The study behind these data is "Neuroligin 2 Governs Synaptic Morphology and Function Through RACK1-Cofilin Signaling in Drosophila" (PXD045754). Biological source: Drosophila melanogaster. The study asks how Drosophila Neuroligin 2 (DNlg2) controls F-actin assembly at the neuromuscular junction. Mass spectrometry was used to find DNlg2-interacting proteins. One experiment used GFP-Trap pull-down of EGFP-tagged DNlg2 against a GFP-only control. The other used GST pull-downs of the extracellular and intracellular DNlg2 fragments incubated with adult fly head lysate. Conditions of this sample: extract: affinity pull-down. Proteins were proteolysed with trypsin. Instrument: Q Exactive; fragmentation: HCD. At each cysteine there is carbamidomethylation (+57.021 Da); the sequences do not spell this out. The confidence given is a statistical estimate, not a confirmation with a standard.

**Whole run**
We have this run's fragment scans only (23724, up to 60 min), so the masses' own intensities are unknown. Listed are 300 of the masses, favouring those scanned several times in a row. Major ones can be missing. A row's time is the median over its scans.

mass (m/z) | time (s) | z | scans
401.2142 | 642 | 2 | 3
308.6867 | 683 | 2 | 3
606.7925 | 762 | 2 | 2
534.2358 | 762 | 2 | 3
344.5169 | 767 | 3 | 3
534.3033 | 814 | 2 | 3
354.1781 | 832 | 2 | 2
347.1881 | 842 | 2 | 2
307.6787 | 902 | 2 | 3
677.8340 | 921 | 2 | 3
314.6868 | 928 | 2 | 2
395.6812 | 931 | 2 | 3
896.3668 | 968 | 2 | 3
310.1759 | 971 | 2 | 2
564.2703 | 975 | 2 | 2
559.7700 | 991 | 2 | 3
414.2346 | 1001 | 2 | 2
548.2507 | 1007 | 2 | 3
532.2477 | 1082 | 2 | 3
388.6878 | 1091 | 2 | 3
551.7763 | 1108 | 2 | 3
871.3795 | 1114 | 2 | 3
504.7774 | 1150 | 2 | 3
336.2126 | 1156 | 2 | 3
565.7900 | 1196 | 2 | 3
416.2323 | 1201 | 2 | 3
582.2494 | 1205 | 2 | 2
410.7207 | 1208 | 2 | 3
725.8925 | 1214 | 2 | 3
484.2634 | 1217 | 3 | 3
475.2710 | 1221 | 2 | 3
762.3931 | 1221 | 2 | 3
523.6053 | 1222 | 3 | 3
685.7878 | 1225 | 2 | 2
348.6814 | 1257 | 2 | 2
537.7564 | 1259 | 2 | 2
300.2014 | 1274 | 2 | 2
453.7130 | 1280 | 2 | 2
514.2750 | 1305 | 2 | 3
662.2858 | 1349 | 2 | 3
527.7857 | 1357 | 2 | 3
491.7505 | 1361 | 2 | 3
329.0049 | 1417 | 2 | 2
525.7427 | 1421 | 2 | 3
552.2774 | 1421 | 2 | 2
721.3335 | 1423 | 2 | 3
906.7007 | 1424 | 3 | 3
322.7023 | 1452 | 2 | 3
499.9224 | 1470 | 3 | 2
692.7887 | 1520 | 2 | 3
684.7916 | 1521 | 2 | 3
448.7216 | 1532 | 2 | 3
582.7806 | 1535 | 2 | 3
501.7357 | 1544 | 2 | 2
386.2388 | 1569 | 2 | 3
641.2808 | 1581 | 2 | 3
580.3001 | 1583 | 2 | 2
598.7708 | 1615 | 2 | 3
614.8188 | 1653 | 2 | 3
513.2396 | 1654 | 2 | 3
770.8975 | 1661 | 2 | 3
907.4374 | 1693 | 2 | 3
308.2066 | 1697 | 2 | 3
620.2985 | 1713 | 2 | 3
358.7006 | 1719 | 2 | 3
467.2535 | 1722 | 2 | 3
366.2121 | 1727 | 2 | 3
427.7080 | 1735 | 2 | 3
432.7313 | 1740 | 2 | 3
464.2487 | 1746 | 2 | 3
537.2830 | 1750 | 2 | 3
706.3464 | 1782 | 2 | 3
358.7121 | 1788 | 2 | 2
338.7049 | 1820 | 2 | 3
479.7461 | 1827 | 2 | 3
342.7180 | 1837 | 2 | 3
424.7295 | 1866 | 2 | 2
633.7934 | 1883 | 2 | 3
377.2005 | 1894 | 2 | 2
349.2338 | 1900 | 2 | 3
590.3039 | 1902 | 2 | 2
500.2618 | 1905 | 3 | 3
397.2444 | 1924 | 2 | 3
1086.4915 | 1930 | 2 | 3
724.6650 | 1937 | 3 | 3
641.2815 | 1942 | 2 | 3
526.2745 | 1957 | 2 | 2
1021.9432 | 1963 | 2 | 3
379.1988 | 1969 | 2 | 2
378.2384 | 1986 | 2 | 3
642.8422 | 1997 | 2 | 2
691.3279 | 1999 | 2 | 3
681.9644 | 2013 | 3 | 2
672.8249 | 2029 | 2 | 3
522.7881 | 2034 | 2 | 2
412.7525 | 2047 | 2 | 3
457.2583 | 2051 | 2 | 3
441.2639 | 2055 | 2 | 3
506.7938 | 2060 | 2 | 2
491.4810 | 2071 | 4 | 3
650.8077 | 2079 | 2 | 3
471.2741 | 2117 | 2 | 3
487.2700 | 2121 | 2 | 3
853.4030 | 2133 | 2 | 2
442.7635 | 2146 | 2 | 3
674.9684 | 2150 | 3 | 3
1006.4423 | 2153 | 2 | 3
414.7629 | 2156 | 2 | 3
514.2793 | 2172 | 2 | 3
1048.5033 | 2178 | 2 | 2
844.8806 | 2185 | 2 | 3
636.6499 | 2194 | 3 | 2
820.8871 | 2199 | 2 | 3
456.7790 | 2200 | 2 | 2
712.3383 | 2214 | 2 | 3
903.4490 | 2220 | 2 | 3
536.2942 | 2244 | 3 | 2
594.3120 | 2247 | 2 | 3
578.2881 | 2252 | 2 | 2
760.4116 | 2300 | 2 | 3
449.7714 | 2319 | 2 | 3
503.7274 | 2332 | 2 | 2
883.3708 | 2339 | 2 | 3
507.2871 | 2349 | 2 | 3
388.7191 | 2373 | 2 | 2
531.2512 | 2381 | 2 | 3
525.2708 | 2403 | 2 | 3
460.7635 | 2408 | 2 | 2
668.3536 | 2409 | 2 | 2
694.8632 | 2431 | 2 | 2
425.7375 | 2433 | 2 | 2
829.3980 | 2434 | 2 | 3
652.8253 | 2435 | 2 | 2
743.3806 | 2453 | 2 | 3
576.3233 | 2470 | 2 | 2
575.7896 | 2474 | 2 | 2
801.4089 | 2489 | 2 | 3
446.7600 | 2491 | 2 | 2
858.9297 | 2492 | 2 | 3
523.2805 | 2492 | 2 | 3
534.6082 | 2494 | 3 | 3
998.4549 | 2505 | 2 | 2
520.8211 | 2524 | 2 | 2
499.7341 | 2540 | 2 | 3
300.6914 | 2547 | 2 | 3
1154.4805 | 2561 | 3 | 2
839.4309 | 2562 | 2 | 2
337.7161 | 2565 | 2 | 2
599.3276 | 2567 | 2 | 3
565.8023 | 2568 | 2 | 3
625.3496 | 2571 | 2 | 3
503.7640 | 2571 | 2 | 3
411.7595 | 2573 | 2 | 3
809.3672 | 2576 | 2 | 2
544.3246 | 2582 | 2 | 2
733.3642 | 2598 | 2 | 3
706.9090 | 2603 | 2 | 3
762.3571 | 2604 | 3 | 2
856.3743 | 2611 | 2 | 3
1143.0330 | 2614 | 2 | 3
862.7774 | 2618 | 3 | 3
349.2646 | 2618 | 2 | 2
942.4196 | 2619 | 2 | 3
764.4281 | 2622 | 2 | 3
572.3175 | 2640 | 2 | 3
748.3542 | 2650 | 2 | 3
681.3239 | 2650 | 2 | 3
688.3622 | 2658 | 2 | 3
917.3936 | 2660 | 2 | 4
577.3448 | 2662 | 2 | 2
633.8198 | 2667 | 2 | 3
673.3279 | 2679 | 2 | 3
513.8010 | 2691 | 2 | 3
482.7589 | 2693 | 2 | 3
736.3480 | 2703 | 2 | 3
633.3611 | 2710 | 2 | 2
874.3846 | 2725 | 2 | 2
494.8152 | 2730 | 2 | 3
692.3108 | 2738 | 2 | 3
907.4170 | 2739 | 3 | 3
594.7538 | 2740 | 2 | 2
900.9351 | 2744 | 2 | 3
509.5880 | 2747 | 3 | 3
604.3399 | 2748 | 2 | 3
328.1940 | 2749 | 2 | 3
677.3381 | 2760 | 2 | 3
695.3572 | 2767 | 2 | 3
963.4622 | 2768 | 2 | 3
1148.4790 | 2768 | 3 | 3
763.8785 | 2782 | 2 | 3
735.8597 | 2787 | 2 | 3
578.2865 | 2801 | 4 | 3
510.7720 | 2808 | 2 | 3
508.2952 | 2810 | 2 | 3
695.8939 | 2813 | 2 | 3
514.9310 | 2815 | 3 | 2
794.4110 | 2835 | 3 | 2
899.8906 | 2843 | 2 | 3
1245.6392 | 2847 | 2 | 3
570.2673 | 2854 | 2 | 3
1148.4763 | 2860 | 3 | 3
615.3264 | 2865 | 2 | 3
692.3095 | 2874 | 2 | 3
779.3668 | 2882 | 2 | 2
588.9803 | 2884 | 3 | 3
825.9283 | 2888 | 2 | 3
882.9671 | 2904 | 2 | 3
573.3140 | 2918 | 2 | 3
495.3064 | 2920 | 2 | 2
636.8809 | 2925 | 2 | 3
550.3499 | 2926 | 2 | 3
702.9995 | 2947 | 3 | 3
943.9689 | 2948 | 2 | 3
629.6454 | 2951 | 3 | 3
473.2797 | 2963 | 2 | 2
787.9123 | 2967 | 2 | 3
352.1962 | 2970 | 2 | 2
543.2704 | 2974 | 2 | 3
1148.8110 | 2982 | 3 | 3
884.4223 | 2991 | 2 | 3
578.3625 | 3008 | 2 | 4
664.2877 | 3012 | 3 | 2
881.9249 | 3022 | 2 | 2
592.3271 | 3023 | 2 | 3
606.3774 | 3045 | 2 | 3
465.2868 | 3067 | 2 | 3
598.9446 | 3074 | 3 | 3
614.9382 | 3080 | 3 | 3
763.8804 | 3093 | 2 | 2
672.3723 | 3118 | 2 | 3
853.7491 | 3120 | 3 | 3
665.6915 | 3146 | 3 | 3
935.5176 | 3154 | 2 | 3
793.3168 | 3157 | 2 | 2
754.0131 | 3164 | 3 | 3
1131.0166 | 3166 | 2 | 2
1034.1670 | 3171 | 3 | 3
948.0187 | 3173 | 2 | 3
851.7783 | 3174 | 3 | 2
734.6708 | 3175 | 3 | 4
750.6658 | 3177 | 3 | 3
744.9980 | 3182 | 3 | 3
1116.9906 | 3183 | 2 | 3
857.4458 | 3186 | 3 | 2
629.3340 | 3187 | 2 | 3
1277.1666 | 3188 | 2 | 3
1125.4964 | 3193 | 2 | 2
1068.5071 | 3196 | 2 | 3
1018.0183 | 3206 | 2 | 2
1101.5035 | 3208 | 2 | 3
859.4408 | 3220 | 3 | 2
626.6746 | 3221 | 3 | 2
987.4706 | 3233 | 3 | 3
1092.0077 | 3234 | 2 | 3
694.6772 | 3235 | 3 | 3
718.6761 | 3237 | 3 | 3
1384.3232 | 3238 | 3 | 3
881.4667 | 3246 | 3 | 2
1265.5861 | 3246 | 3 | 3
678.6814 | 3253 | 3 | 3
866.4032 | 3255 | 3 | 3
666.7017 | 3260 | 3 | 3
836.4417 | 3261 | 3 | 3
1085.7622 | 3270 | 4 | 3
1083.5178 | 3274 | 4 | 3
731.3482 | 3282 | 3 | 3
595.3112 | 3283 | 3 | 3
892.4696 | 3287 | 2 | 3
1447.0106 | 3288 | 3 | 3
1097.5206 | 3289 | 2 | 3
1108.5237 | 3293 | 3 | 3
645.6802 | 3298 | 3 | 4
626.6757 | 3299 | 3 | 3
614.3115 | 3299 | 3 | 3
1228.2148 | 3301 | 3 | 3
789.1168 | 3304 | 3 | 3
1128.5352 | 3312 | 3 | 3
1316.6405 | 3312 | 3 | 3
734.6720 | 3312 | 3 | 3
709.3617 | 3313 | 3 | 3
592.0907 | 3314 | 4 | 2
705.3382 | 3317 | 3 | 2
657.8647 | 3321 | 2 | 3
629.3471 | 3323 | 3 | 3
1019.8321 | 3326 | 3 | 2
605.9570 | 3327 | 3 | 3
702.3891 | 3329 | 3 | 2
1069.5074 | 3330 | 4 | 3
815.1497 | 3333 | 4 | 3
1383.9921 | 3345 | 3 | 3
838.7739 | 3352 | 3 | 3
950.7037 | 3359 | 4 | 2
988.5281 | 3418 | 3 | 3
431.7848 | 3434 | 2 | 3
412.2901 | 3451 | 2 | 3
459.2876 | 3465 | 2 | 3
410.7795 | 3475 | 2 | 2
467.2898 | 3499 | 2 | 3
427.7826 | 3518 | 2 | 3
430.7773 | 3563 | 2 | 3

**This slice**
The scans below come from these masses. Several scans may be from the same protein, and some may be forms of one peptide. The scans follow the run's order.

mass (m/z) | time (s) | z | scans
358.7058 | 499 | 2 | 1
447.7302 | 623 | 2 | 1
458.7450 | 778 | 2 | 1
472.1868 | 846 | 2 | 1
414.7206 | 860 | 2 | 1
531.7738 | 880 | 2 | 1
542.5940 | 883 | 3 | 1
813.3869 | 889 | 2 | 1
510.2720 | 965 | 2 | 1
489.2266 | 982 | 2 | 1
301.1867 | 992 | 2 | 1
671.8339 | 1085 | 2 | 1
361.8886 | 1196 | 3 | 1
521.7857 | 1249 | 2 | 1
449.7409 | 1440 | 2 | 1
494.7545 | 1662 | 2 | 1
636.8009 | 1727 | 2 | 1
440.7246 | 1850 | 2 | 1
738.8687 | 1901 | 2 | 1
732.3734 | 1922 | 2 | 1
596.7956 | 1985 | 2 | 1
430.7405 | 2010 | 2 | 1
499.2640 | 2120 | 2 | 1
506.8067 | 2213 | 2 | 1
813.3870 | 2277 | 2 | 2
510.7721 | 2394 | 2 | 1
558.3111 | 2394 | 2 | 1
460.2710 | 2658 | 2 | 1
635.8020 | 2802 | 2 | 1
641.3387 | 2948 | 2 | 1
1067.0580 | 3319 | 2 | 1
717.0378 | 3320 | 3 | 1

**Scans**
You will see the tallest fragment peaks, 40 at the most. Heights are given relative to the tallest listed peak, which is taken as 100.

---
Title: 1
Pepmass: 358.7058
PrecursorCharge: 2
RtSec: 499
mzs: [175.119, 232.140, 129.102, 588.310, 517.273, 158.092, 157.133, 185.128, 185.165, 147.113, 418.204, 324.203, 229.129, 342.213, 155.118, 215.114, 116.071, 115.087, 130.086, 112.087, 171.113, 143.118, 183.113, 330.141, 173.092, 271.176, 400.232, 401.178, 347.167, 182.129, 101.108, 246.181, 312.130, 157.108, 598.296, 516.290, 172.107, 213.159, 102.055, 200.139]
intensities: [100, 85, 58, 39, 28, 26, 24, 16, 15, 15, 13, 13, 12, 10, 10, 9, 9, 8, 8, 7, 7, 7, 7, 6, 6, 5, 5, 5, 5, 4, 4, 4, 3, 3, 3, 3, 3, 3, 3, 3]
Candidate peptides:
* KAVADGR	99%
Source protein: GM14349p (anon-WO0153538.36, Q9VAC1)
Assignments: 175.12 y1 | 232.14 y2 | 347.17 y3 | 418.20 y4 | 517.27 y5 | 588.31 y6 | 200.14 b2 | 157.11 y1-H2O | 158.09 y1-NH3 | 215.11 y2-NH3 | 330.14 y3-NH3 | 401.18 y4-NH3 | 182.13 b2-H2O | 183.11 b2-NH3 | 101.11 a1 | 143.12 int(AV-CO) | 171.11 int(AV) | 112.09 imm. R-NH3

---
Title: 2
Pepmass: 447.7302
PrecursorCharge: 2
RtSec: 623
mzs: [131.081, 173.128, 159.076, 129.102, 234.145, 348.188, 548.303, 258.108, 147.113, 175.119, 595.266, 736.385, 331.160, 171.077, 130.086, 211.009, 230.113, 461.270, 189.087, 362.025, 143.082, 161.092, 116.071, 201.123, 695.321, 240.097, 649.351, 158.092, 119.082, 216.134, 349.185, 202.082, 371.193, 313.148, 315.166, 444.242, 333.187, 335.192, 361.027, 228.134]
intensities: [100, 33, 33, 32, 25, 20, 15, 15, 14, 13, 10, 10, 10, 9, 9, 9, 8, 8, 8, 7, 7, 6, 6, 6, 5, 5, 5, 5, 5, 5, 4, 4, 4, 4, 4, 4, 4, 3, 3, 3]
Candidate peptides:
* SASTSLNSK	99%
Source protein: T-complex protein 1 subunit delta (CCT4, Q9VK69)
Assignments: 147.11 y1 | 234.15 y2 | 348.19 y3 | 461.27 y4 | 548.30 y5 | 649.35 y6 | 736.39 y7 | 159.08 b2 | 129.10 y1-H2O | 130.09 y1-NH3 | 216.13 y2-H2O | 331.16 y3-NH3 | 444.24 y4-NH3 | 131.08 a2 | 161.09 int(ST-CO) | 171.08 int(ST-H2O) | 173.13 int(SL-CO) | 189.09 int(ST) | 201.12 int(SL) | 202.08 int(NS) | 228.13 int(LN) | 315.17 int(SLN)

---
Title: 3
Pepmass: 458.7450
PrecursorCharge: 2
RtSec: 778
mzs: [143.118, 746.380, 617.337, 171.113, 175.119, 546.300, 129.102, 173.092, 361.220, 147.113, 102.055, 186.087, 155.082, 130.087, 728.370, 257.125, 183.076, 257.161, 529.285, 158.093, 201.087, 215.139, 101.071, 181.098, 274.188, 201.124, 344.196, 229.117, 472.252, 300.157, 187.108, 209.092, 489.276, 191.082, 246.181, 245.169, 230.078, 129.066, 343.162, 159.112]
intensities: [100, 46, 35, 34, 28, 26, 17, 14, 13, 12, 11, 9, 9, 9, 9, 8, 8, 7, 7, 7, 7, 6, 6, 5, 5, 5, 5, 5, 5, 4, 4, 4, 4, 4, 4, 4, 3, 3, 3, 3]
Candidate peptides:
* AVEAGQSVR	99%
Source protein: Stretchin-Mlck, isoform R (Strn-Mlck, A1ZA73)
Assignments: 175.12 y1 | 274.19 y2 | 361.22 y3 | 489.28 y4 | 546.30 y5 | 617.34 y6 | 746.38 y7 | 171.11 b2 | 300.16 b3 | 158.09 y1-NH3 | 257.16 y2-NH3 | 344.20 y3-NH3 | 472.25 y4-NH3 | 728.37 y7-H2O | 143.12 a2 | 129.07 int(AG) | 159.11 int(SV-CO) | 173.09 int(EA-CO) | 183.08 int(EA-H2O) | 186.09 int(GQ) | 187.11 int(SV) | 201.09 int(EA) | 201.12 int(VE-CO) | 229.12 int(VE) | 257.13 int(AGQ) | 101.07 imm. Q | 102.06 imm. E

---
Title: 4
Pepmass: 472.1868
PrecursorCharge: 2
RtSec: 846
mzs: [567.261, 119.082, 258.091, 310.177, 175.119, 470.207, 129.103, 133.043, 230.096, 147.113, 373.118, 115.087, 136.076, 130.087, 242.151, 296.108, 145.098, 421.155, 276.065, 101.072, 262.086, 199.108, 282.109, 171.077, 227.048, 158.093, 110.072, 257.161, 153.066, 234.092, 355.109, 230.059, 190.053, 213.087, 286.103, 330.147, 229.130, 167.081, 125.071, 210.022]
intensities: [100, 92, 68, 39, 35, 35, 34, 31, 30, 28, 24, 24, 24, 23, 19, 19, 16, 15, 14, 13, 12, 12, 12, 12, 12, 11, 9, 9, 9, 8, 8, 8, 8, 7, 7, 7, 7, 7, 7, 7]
Candidate peptides:
* TCDPCYK	99%
Source protein: LD41958p (Wdfy2, Q9VKW1)
Assignments: 147.11 y1 | 310.18 y2 | 470.21 y3 | 567.26 y4 | 262.09 b2 | 129.10 y1-H2O | 130.09 y1-NH3 | 234.09 a2 | 373.12 int(CDP) | 421.16 int(PCY) | 133.04 imm. C(cam) | 136.08 imm. Y

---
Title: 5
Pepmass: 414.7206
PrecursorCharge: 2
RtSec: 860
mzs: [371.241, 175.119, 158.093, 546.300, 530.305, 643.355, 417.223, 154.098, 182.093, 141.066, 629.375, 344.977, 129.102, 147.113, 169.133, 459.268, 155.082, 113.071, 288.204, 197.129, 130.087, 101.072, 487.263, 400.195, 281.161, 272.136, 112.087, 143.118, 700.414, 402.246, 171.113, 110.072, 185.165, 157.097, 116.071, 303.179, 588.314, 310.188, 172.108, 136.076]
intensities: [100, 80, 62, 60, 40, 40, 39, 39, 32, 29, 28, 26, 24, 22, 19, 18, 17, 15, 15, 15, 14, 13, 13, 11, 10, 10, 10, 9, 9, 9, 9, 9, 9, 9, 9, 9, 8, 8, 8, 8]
Candidate peptides:
* NAPSGLNR	99%
Source protein: MIP28909p (CG40451-RA, E8NH43)
Assignments: 175.12 y1 | 402.25 y3 | 459.27 y4 | 546.30 y5 | 643.36 y6 | 272.14 y2-NH3 | 158.09 a2 | 112.09 imm. R-NH3

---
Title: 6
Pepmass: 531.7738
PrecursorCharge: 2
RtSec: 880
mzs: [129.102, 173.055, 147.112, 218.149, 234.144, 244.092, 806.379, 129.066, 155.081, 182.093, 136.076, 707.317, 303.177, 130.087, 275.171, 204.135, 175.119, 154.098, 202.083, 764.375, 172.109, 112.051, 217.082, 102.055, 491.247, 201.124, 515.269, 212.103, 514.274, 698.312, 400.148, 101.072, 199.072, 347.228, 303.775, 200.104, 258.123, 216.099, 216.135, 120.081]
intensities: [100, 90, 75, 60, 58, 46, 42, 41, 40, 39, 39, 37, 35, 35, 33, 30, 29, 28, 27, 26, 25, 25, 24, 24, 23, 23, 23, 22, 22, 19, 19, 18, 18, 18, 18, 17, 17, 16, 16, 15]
Candidate peptides:
* QAVSNSEISK	99%
Source protein: Eukaryotic translation initiation factor 4G1, isoform B (eIF4G1, A8DZ29)
Assignments: 147.11 y1 | 234.14 y2 | 347.23 y3 | 764.38 y7 | 200.10 b2 | 129.10 y1-H2O | 130.09 y1-NH3 | 216.14 y2-H2O | 182.09 b2-H2O | 698.31 b7-H2O | 101.07 a1 | 172.11 a2 | 102.06 imm. E

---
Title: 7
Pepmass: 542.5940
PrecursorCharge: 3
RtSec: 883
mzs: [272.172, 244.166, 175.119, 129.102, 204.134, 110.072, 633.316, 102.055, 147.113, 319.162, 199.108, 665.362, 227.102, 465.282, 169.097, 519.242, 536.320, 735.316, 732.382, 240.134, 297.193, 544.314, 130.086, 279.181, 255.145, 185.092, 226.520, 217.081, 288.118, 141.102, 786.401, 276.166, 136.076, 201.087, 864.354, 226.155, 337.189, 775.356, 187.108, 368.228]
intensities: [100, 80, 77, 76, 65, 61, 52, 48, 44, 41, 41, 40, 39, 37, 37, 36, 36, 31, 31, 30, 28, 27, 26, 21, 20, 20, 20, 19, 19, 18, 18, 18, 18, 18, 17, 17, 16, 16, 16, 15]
Candidate peptides:
* KPAPAAEPESEAEDGK	99%
Source protein: Stretchin-Mlck, isoform R (Strn-Mlck, A1ZA73)
Assignments: 147.11 y1 | 204.13 y2 | 319.16 y3 | 519.24 y5 | 735.32 y7 | 864.35 y8 | 226.16 b2 | 297.19 b3 | 465.28 b5 | 536.32 b6 | 665.36 b7 | 129.10 y1-H2O | 130.09 y1-NH3 | 187.11 y2-NH3 | 279.18 b3-H2O | 240.13 int(APA) | 288.12 int(SEA) | 337.19 int(PAPA) | 102.06 imm. E

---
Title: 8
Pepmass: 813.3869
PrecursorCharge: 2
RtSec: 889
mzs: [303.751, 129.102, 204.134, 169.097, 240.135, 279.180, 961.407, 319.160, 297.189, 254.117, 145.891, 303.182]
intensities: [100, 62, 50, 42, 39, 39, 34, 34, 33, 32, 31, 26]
The same neutral mass as scan 7, at another charge and at about the same time. Recurring here: that scan's b3, y2 and y3.
Candidate peptides:
* KPAPAAEPESEAEDGK	90%
Source protein: Stretchin-Mlck, isoform R (Strn-Mlck, A1ZA73)
Assignments: 204.13 y2 | 319.16 y3 | 961.41 y9 | 297.19 b3 | 129.10 y1-H2O | 279.18 b3-H2O | 240.14 int(APA)

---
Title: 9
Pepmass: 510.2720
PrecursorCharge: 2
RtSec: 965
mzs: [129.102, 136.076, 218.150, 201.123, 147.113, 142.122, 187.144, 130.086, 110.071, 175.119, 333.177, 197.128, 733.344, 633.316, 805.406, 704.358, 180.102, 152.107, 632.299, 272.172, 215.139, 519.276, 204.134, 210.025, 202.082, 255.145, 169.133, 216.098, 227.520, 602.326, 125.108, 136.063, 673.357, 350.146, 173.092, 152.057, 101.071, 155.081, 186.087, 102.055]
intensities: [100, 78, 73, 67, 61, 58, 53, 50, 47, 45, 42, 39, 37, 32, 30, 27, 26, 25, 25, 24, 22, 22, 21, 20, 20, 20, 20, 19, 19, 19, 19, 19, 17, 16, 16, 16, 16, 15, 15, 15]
Candidate peptides:
* LTTANSVDAK	99%
Source protein: 1-phosphatidylinositol 4,5-bisphosphate phosphodiesterase classes I and II (Plc21C, P25455)
Assignments: 147.11 y1 | 218.15 y2 | 333.18 y3 | 519.28 y5 | 633.32 y6 | 704.36 y7 | 805.41 y8 | 215.14 b2 | 129.10 y1-H2O | 130.09 y1-NH3 | 201.12 y2-NH3 | 197.13 b2-H2O | 187.14 a2

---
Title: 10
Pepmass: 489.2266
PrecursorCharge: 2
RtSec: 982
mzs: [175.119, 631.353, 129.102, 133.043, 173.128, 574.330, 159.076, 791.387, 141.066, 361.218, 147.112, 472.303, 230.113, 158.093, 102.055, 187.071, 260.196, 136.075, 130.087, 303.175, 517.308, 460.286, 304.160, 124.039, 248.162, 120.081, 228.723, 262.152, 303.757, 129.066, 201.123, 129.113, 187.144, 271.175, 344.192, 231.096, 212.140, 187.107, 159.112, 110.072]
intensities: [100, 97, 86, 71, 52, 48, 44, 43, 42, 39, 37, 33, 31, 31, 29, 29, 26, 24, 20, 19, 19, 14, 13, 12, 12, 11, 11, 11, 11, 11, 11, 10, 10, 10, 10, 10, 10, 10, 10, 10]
Candidate peptides:
* GECGGGVSVR	99%
Source protein: GEO07179p1 (anon-EST:Posey161, Q9VHK7)
Assignments: 175.12 y1 | 361.22 y3 | 460.29 y4 | 517.31 y5 | 574.33 y6 | 631.35 y7 | 791.39 y8 | 187.07 b2 | 158.09 y1-NH3 | 344.19 y3-NH3 | 159.08 a2 | 159.11 int(VS-CO) | 187.11 int(VS) | 102.06 imm. E | 129.11 imm. R | 133.04 imm. C(cam)

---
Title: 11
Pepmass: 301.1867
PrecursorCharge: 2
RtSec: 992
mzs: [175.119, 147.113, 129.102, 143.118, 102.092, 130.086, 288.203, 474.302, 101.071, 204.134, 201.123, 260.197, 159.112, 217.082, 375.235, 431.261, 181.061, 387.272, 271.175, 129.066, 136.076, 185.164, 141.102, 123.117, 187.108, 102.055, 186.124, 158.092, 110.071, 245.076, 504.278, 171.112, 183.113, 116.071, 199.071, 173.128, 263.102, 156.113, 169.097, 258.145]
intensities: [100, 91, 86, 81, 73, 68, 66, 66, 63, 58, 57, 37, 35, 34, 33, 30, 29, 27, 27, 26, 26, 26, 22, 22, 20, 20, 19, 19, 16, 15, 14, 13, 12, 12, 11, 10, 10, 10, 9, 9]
Candidate peptides: unknown

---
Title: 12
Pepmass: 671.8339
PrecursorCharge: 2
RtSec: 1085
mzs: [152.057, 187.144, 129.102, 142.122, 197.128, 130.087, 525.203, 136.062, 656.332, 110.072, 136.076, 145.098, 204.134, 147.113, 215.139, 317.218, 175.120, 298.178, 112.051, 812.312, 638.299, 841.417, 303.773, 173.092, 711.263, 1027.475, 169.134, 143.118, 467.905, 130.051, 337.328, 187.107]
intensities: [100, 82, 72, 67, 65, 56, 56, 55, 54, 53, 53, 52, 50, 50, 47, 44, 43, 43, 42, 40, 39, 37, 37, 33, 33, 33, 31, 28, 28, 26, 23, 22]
Candidate peptides:
* LTTADGQSHDLGK	99%
Source protein: Glycine--tRNA ligase (GlyRS, Q9VUK8)
Assignments: 147.11 y1 | 204.13 y2 | 317.22 y3 | 656.33 y6 | 841.42 y8 | 1027.48 y10 | 215.14 b2 | 129.10 y1-H2O | 130.09 y1-NH3 | 187.11 y2-NH3 | 197.13 b2-H2O | 298.18 b3-H2O | 187.14 a2 | 145.10 int(TA-CO) | 173.09 int(TA) | 110.07 imm. H

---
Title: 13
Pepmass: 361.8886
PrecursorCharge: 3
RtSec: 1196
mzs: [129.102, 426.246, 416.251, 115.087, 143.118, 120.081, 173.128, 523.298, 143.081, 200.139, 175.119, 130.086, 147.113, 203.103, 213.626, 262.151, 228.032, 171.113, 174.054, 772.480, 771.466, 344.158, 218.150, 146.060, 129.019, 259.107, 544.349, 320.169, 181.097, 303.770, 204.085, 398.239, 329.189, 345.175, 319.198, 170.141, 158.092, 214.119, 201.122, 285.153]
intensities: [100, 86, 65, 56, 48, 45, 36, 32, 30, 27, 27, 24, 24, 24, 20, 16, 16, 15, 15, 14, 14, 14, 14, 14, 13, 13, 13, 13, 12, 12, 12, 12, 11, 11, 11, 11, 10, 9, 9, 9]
Candidate peptides:
* AAAVNIKPTAK	99%
Source protein: T-complex protein 1 subunit delta (CCT4, Q9VK69)
Assignments: 147.11 y1 | 218.15 y2 | 319.20 y3 | 416.25 y4 | 544.35 y5 | 771.47 y7 | 143.08 b2 | 214.12 b3 | 129.10 y1-H2O | 130.09 y1-NH3 | 200.14 y2-H2O | 201.12 y2-NH3 | 398.24 y4-H2O | 115.09 a2 | 285.15 int(AVN)

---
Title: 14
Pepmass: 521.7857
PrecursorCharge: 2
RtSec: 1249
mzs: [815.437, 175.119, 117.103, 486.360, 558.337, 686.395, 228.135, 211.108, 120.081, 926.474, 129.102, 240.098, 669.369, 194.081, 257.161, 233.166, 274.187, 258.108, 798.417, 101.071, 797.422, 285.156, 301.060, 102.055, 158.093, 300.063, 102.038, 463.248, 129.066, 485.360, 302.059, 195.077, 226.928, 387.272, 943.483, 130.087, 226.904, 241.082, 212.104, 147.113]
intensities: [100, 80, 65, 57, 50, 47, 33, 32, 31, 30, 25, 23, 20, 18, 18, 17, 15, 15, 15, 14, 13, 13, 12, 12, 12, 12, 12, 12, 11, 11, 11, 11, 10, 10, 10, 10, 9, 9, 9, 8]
Candidate peptides:
* VQEQGNLVR	99%
Source protein: Glycine--tRNA ligase (GlyRS, Q9VUK8)
Assignments: 175.12 y1 | 274.19 y2 | 387.27 y3 | 558.34 y5 | 686.40 y6 | 815.44 y7 | 228.14 b2 | 158.09 y1-NH3 | 257.16 y2-NH3 | 669.37 y6-NH3 | 797.42 y7-H2O | 798.42 y7-NH3 | 926.47 y8-NH3 | 463.25 y8-H2O^2 | 211.11 b2-NH3 | 240.10 int(QE-H2O) | 258.11 int(QE) | 285.16 int(GNL) | 101.07 imm. Q | 102.06 imm. E

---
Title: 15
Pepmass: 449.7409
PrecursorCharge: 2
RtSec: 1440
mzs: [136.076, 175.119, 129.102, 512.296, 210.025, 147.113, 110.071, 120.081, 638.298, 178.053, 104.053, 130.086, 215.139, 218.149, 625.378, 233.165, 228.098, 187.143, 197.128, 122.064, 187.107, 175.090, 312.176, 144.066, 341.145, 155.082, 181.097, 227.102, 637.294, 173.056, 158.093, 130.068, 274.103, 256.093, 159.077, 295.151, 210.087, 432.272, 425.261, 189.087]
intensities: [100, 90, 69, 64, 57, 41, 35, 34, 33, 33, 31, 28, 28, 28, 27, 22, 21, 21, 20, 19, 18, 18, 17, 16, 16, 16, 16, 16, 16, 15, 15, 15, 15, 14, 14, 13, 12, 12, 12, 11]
Candidate peptides:
* DGTLSIHR	99%
Source protein: glutamine--fructose-6-phosphate transaminase (isomerizing) (Gfat2, Q32KF3)
Assignments: 175.12 y1 | 312.18 y2 | 425.26 y3 | 512.30 y4 | 625.38 y5 | 173.06 b2 | 274.10 b3 | 158.09 y1-NH3 | 295.15 y2-NH3 | 256.09 b3-H2O | 110.07 imm. H

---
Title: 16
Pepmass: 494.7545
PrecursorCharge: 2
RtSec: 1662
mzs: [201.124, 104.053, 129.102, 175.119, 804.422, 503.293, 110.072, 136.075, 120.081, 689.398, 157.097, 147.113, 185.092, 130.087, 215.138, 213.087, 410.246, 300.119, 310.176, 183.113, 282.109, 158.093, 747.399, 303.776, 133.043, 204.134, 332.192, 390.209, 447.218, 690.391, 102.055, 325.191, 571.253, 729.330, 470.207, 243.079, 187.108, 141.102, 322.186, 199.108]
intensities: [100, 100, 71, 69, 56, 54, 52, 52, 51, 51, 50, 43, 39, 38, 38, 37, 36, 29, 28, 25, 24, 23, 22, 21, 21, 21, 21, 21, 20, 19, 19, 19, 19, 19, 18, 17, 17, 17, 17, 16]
Candidate peptides:
* SPDSVLSQR	99%
Source protein: nicotinamidase (Naam, Q9VDU7)
Assignments: 175.12 y1 | 390.21 y3 | 503.29 y4 | 689.40 y6 | 804.42 y7 | 185.09 b2 | 300.12 b3 | 158.09 y1-NH3 | 282.11 b3-H2O | 157.10 a2

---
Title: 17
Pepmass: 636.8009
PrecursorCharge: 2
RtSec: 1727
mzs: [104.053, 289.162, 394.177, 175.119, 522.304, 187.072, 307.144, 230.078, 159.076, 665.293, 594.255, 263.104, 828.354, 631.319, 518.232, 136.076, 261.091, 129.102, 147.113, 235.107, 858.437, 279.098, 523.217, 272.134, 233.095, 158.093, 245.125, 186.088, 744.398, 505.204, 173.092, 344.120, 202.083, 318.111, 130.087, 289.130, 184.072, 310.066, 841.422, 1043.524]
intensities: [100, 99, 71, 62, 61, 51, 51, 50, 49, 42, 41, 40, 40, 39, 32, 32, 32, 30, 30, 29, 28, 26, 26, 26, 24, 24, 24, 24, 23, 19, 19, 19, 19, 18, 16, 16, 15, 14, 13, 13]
Candidate peptides:
* NDNANLLNDNR	99%
Source protein: Uncharacterized protein, isoform B (CK02656, Q9VPJ9)
Assignments: 175.12 y1 | 289.16 y2 | 518.23 y4 | 631.32 y5 | 744.40 y6 | 858.44 y7 | 1043.52 y9 | 230.08 b2 | 344.12 b3 | 158.09 y1-NH3 | 272.13 y2-NH3 | 841.42 y7-NH3 | 202.08 a2
Looks chimeric with: DAMEYAAESCK (2+), giving 147.11 y1 | 187.07 b2 | 307.14 y2 | 318.11 b3 | 394.18 y3 | 523.22 y4 | 594.26 y5 | 665.29 y6 | 828.35 y7

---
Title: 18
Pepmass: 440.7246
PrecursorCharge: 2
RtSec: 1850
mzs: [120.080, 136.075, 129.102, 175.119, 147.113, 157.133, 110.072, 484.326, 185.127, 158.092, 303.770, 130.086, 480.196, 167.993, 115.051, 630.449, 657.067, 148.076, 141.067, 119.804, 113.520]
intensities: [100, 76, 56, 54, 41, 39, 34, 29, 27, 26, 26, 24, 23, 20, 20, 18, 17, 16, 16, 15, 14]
Candidate peptides: unknown

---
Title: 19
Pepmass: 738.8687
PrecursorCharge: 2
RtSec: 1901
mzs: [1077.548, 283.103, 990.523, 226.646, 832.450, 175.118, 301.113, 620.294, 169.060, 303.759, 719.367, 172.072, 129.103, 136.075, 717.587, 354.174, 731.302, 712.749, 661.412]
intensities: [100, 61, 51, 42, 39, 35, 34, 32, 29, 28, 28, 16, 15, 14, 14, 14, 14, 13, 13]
Candidate peptides:
* EGNVSSALVTTNER	99%
Source protein: Uncharacterized protein, isoform B (CK02656, Q9VPJ9)
Assignments: 175.12 y1 | 620.29 y5 | 719.37 y6 | 832.45 y7 | 990.52 y9 | 1077.55 y10 | 301.11 b3 | 169.06 b2-H2O | 283.10 b3-H2O | 172.07 int(GN)

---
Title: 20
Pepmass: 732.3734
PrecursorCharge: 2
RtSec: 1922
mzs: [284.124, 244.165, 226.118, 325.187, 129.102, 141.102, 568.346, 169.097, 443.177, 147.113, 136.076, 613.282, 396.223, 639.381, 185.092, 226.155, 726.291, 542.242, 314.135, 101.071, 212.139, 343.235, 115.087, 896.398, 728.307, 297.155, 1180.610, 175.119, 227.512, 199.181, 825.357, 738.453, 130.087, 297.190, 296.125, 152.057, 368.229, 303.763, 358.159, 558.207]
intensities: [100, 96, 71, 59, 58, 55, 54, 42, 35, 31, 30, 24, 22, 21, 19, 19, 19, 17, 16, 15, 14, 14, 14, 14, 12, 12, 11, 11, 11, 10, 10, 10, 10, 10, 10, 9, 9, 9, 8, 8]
Candidate peptides:
* PADPSEEVAPQVPK	99%
Source protein: Synaptosomal-associated protein 25 (Snap25, P36975)
Assignments: 147.11 y1 | 244.17 y2 | 343.24 y3 | 568.35 y5 | 639.38 y6 | 738.45 y7 | 1180.61 y11 | 169.10 b2 | 284.12 b3 | 726.29 b7 | 825.36 b8 | 896.40 b9 | 129.10 y1-H2O | 130.09 y1-NH3 | 226.16 y2-H2O | 141.10 a2 | 185.09 int(PS) | 226.12 int(PQ) | 296.13 int(PSE-H2O) | 297.16 int(APQ) | 314.14 int(PSE) | 325.19 int(PQV) | 358.16 int(EEV) | 396.22 int(VAPQ) | 443.18 int(PSEE) | 542.24 int(PSEEV) | 613.28 int(PSEEVA) | 101.07 imm. Q

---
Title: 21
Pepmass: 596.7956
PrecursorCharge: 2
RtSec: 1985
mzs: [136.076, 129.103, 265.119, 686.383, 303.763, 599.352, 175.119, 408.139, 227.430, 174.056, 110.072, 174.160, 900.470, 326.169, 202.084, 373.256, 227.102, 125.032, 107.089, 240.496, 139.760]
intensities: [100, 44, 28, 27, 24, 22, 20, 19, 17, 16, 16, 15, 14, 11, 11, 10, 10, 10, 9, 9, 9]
Candidate peptides:
* YEDVSPEVVR	99%
Source protein: Apolipoprotein lipid transfer particle (Apoltp, Q7KTG2)
Assignments: 175.12 y1 | 373.26 y3 | 599.35 y5 | 686.38 y6 | 408.14 b3 | 265.12 a2 | 227.10 int(PE) | 326.17 int(PEV) | 136.08 imm. Y

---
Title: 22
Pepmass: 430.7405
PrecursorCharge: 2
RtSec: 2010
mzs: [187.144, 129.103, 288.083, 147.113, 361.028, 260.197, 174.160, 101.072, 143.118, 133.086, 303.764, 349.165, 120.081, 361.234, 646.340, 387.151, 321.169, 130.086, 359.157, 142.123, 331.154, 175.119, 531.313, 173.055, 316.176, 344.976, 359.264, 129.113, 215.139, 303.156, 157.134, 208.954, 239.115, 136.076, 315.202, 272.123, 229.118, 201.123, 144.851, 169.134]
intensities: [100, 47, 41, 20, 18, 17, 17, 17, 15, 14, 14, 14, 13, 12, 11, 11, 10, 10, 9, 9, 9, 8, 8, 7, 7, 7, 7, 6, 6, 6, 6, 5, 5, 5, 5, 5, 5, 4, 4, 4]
Candidate peptides:
* TIDGDVLK	99%
Source protein: LP16180p (Q5U137)
Assignments: 147.11 y1 | 260.20 y2 | 359.26 y3 | 531.31 y5 | 646.34 y6 | 215.14 b2 | 129.10 y1-H2O | 130.09 y1-NH3 | 187.14 a2 | 272.12 int(GDV) | 288.08 int(DGD) | 387.15 int(DGDV)

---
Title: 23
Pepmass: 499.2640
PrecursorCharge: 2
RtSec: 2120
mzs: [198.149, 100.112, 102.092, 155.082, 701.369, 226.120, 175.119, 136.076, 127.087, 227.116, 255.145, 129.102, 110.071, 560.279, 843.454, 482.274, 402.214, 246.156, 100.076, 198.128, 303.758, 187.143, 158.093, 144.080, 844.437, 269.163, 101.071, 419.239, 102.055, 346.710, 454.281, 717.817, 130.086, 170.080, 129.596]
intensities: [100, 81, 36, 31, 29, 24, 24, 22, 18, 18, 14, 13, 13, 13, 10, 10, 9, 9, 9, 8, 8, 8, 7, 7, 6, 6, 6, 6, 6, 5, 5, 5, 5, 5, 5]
Candidate peptides:
* GPAAPANPFR	99%
Source protein: Vesicular acetylcholine transporter (VAChT, O17444)
Assignments: 175.12 y1 | 419.24 y3 | 701.37 y6 | 843.45 y8 | 155.08 b2 | 226.12 b3 | 158.09 y1-NH3 | 402.21 y3-NH3 | 127.09 a2

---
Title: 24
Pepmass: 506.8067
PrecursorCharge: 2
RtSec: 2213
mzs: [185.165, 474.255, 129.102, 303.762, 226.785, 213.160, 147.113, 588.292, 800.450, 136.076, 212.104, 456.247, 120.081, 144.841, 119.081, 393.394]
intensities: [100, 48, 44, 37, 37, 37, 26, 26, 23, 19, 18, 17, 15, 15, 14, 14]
Candidate peptides:
* LVIVNPTEK	99%
Source protein: Stretchin-Mlck, isoform R (Strn-Mlck, A1ZA73)
Assignments: 147.11 y1 | 474.26 y4 | 588.29 y5 | 800.45 y7 | 213.16 b2 | 129.10 y1-H2O | 456.25 y4-H2O | 185.17 a2 | 212.10 int(NP)

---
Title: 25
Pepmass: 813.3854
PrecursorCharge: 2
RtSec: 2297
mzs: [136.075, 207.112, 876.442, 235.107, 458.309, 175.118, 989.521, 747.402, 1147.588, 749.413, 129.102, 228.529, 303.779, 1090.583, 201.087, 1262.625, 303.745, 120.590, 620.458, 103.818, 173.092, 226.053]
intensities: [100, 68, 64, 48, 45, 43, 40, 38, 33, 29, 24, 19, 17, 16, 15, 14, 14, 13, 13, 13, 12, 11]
Candidate peptides:
* YAEDGTIESSDLAVR	99%
Source protein: Oskyddad, isoform A (osy, Q86P18)
Assignments: 175.12 y1 | 458.31 y4 | 747.40 y7 | 876.44 y8 | 989.52 y9 | 1090.58 y10 | 1147.59 y11 | 1262.63 y12 | 235.11 b2 | 207.11 a2 | 173.09 int(AE-CO) | 201.09 int(AE) | 136.08 imm. Y

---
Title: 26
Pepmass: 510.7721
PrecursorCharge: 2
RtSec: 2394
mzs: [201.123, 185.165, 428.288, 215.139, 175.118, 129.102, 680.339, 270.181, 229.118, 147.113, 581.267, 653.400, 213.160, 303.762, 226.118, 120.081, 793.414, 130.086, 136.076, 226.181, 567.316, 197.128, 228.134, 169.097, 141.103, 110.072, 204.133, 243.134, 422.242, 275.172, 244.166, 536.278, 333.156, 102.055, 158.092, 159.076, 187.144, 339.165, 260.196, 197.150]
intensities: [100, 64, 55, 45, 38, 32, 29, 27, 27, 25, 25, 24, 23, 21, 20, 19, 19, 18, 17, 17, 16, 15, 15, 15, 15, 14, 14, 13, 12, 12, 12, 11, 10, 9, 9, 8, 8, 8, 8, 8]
Candidate peptides:
* IEEINFAGK	99%
Source protein: Apolipoprotein lipid transfer particle (Apoltp, Q7KTG2)
Assignments: 147.11 y1 | 204.13 y2 | 275.17 y3 | 422.24 y4 | 536.28 y5 | 243.13 b2 | 129.10 y1-H2O | 130.09 y1-NH3 | 215.14 a2 | 102.06 imm. E | 120.08 imm. F

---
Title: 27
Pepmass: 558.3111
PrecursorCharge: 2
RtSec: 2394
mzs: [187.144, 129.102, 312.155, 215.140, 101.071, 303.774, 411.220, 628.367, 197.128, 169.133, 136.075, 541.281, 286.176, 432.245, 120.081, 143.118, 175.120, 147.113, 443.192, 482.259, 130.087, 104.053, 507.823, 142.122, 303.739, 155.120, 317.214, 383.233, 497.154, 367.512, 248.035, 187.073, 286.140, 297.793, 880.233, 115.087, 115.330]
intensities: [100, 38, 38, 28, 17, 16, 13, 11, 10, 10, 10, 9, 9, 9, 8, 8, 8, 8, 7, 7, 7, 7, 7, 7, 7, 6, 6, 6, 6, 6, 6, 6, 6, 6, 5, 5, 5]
Candidate peptides:
* TIAAMPVDVAK	99%
Source protein: Hsp90 co-chaperone Cdc37 (Cdc37, Q24276)
Assignments: 147.11 y1 | 432.25 y4 | 628.37 y6 | 215.14 b2 | 286.18 b3 | 129.10 y1-H2O | 130.09 y1-NH3 | 197.13 b2-H2O | 187.14 a2 | 286.14 int(DVA) | 312.16 int(PVD) | 443.19 int(MPVD) | 482.26 int(PVDVA) | 104.05 imm. M

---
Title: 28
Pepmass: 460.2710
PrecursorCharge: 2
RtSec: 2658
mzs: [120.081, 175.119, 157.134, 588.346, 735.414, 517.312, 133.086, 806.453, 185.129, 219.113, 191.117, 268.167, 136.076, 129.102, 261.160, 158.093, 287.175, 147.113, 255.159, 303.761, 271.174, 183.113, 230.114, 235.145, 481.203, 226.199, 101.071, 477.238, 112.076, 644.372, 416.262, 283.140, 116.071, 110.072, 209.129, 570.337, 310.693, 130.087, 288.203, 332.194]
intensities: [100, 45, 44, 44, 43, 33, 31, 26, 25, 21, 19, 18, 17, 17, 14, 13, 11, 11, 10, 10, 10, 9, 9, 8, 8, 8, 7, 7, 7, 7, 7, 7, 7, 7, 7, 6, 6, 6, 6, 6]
Candidate peptides:
* LAFATQLR	99%
Source protein: Stretchin-Mlck, isoform R (Strn-Mlck, A1ZA73)
Assignments: 175.12 y1 | 288.20 y2 | 416.26 y3 | 517.31 y4 | 588.35 y5 | 735.41 y6 | 806.45 y7 | 185.13 b2 | 332.19 b3 | 158.09 y1-NH3 | 271.17 y2-NH3 | 570.34 y5-H2O | 157.13 a2 | 191.12 int(AF-CO) | 219.11 int(AF) | 230.11 int(TQ) | 101.07 imm. Q | 120.08 imm. F

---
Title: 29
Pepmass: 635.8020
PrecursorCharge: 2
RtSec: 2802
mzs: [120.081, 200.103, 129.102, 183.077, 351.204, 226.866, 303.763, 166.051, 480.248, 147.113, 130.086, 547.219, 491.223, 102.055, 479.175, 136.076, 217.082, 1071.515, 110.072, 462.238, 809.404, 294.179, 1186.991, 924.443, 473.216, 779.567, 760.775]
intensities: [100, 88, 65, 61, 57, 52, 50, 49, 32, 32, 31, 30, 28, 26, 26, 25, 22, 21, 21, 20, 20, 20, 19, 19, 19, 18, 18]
Candidate peptides:
* AQFDSEIEGFK	99%
Source protein: Hsp90 co-chaperone Cdc37 (Cdc37, Q24276)
Assignments: 147.11 y1 | 294.18 y2 | 351.20 y3 | 480.25 y4 | 809.40 y7 | 924.44 y8 | 1071.52 y9 | 200.10 b2 | 129.10 y1-H2O | 130.09 y1-NH3 | 462.24 y4-H2O | 183.08 b2-NH3 | 217.08 int(SE) | 479.18 int(FDSE) | 102.06 imm. E | 120.08 imm. F

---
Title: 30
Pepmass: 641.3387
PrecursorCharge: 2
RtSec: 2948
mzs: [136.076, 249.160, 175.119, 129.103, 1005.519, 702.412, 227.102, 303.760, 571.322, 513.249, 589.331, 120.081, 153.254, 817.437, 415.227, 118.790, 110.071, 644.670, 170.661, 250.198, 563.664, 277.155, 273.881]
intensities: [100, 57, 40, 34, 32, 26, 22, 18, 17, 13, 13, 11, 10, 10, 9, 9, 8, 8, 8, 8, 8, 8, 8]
Candidate peptides:
* YITSDLSVIDR	99%
Source protein: Stretchin-Mlck, isoform R (Strn-Mlck, A1ZA73)
Assignments: 175.12 y1 | 589.33 y5 | 702.41 y6 | 817.44 y7 | 1005.52 y9 | 277.16 b2 | 571.32 y5-H2O | 249.16 a2 | 136.08 imm. Y

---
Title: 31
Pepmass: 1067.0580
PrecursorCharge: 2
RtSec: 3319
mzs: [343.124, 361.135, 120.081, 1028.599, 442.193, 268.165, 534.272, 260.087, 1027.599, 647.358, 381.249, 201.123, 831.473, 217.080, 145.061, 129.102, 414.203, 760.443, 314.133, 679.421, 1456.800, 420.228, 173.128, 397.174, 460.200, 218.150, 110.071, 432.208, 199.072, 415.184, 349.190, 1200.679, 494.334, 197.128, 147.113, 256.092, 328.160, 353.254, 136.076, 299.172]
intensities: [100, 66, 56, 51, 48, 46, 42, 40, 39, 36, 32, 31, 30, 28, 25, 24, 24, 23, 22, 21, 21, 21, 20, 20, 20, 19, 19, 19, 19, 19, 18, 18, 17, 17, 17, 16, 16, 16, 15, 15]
Candidate peptides:
* SGDTVFAGGAAATPVALLNAMAK	99%
Source protein: GM14349p (anon-WO0153538.36, Q9VAC1)
Assignments: 147.11 y1 | 218.15 y2 | 349.19 y3 | 420.23 y4 | 534.27 y5 | 647.36 y6 | 760.44 y7 | 831.47 y8 | 1027.60 y10 | 145.06 b2 | 260.09 b3 | 361.14 b4 | 460.20 b5 | 129.10 y1-H2O | 201.12 y2-NH3 | 343.12 b4-H2O | 442.19 b5-H2O | 432.21 a5 | 197.13 int(PV) | 199.07 int(DT-H2O) | 217.08 int(DT) | 268.17 int(PVA) | 299.17 int(LNA) | 381.25 int(PVAL) | 494.33 int(PVALL) | 120.08 imm. F

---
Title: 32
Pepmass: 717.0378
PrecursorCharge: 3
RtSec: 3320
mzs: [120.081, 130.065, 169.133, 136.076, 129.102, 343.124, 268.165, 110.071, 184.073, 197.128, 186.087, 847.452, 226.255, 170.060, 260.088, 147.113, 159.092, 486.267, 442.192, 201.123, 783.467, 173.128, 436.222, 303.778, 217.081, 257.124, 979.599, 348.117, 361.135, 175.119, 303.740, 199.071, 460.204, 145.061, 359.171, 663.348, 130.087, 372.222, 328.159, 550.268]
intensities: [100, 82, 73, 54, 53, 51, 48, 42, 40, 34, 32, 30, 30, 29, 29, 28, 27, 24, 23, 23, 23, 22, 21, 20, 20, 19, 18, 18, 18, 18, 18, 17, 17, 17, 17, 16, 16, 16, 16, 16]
Compared with scan 31, this peptide measures about 15.99 Da heavier. The peaks in common include scan 31's b2, b3, b4, b5 and y1. Moved by the same mass: that scan's y4 to 436.22, y5 to 550.27, y6 to 663.35.
Candidate peptides:
* SGDTVFAGGAAATPVALLNAM(ox)AK	90%
Source protein: GM14349p (anon-WO0153538.36, Q9VAC1)
Assignments: 147.11 y1 | 436.22 y4 | 550.27 y5 | 663.35 y6 | 145.06 b2 | 260.09 b3 | 361.14 b4 | 460.20 b5 | 129.10 y1-H2O | 130.09 y1-NH3 | 201.12 y2-NH3 | 372.22 y4-CH4SO | 486.27 y5-CH4SO | 783.47 y8-CH4SO | 979.60 y10-CH4SO | 343.12 b4-H2O | 442.19 b5-H2O | 186.09 int(AGG) | 257.12 int(AGGA) | 268.17 int(PVA) | 120.08 imm. F

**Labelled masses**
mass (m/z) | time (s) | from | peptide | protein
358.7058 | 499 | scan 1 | KAVADGR | GM14349p (Q9VAC1)
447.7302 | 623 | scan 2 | SASTSLNSK | CCT4
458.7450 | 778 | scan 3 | AVEAGQSVR | Strn-Mlck
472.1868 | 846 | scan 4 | TCDPCYK | Wdfy2
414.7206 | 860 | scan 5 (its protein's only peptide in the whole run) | NAPSGLNR | MIP28909p (E8NH43) (rests on one peptide)
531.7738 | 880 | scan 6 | QAVSNSEISK | eIF4G1
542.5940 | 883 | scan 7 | KPAPAAEPESEAEDGK | Strn-Mlck
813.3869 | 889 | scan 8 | KPAPAAEPESEAEDGK | Strn-Mlck
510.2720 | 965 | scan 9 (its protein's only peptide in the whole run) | LTTANSVDAK | Plc21C (rests on one peptide)
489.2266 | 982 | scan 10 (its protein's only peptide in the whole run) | GECGGGVSVR | anon-EST:Posey161 (rests on one peptide)
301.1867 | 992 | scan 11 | not assigned | -
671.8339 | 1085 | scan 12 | LTTADGQSHDLGK | GlyRS
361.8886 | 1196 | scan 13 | AAAVNIKPTAK | CCT4
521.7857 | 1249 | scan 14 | VQEQGNLVR | GlyRS
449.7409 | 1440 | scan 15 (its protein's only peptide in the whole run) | DGTLSIHR | Gfat2 (rests on one peptide)
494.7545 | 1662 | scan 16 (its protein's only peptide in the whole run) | SPDSVLSQR | Naam (rests on one peptide)
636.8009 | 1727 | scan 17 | NDNANLLNDNR | Uncharacterized protein, isoform B (Q9VPJ9)
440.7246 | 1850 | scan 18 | not assigned | -
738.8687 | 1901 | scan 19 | EGNVSSALVTTNER | Uncharacterized protein, isoform B (Q9VPJ9)
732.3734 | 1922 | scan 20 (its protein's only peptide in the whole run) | PADPSEEVAPQVPK | Snap25 (rests on one peptide)
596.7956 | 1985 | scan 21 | YEDVSPEVVR | Apoltp
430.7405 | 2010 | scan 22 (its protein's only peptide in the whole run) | TIDGDVLK | LP16180p (Q5U137) (rests on one peptide)
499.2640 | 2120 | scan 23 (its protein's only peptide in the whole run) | GPAAPANPFR | VAChT (rests on one peptide)
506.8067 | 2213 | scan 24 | LVIVNPTEK | Strn-Mlck
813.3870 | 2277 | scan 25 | YAEDGTIESSDLAVR | osy
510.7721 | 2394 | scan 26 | IEEINFAGK | Apoltp
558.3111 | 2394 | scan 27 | TIAAMPVDVAK | Cdc37
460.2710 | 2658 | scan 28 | LAFATQLR | Strn-Mlck
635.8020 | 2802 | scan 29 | AQFDSEIEGFK | Cdc37
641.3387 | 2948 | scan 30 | YITSDLSVIDR | Strn-Mlck
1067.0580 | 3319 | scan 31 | SGDTVFAGGAAATPVALLNAMAK | GM14349p (Q9VAC1)
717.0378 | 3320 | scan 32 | SGDTVFAGGAAATPVALLNAM(ox)AK | GM14349p (Q9VAC1)

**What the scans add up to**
- Scans 1, 31 and 32: 2 peptides of GM14349p (anon-WO0153538.36, Q9VAC1). These scans cover residues 60-82 and 127-133 of its 477 residues.
- Scans 2 and 13: 2 peptides of T-complex protein 1 subunit delta (CCT4, Q9VK69). These scans cover residues 5-15 and 159-167 of its 533 residues.
- Scans 3, 7, 8, 24, 28 and 30: 5 peptides of Stretchin-Mlck, isoform R (Strn-Mlck, A1ZA73). These scans cover residues 128-138, 466-474, 715-722, 1192-1207 and 1666-1674 of its 1918 residues.
- Scans 12 and 14: 2 peptides of Glycine--tRNA ligase (GlyRS, Q9VUK8). These scans cover residues 103-111 and 574-586 of its 765 residues.
- Scans 17 and 19: 2 peptides of Uncharacterized protein, isoform B (CK02656, Q9VPJ9). These scans cover residues 4-14 and 378-391 of its 698 residues.
- Scans 21 and 26: 2 peptides of Apolipoprotein lipid transfer particle (Apoltp, Q7KTG2). These scans cover residues 1257-1265 and 2954-2963 of its 4333 residues.
- Scans 27 and 29: 2 peptides of Hsp90 co-chaperone Cdc37 (Cdc37, Q24276). These scans cover residues 246-256 and 316-326 of its 389 residues.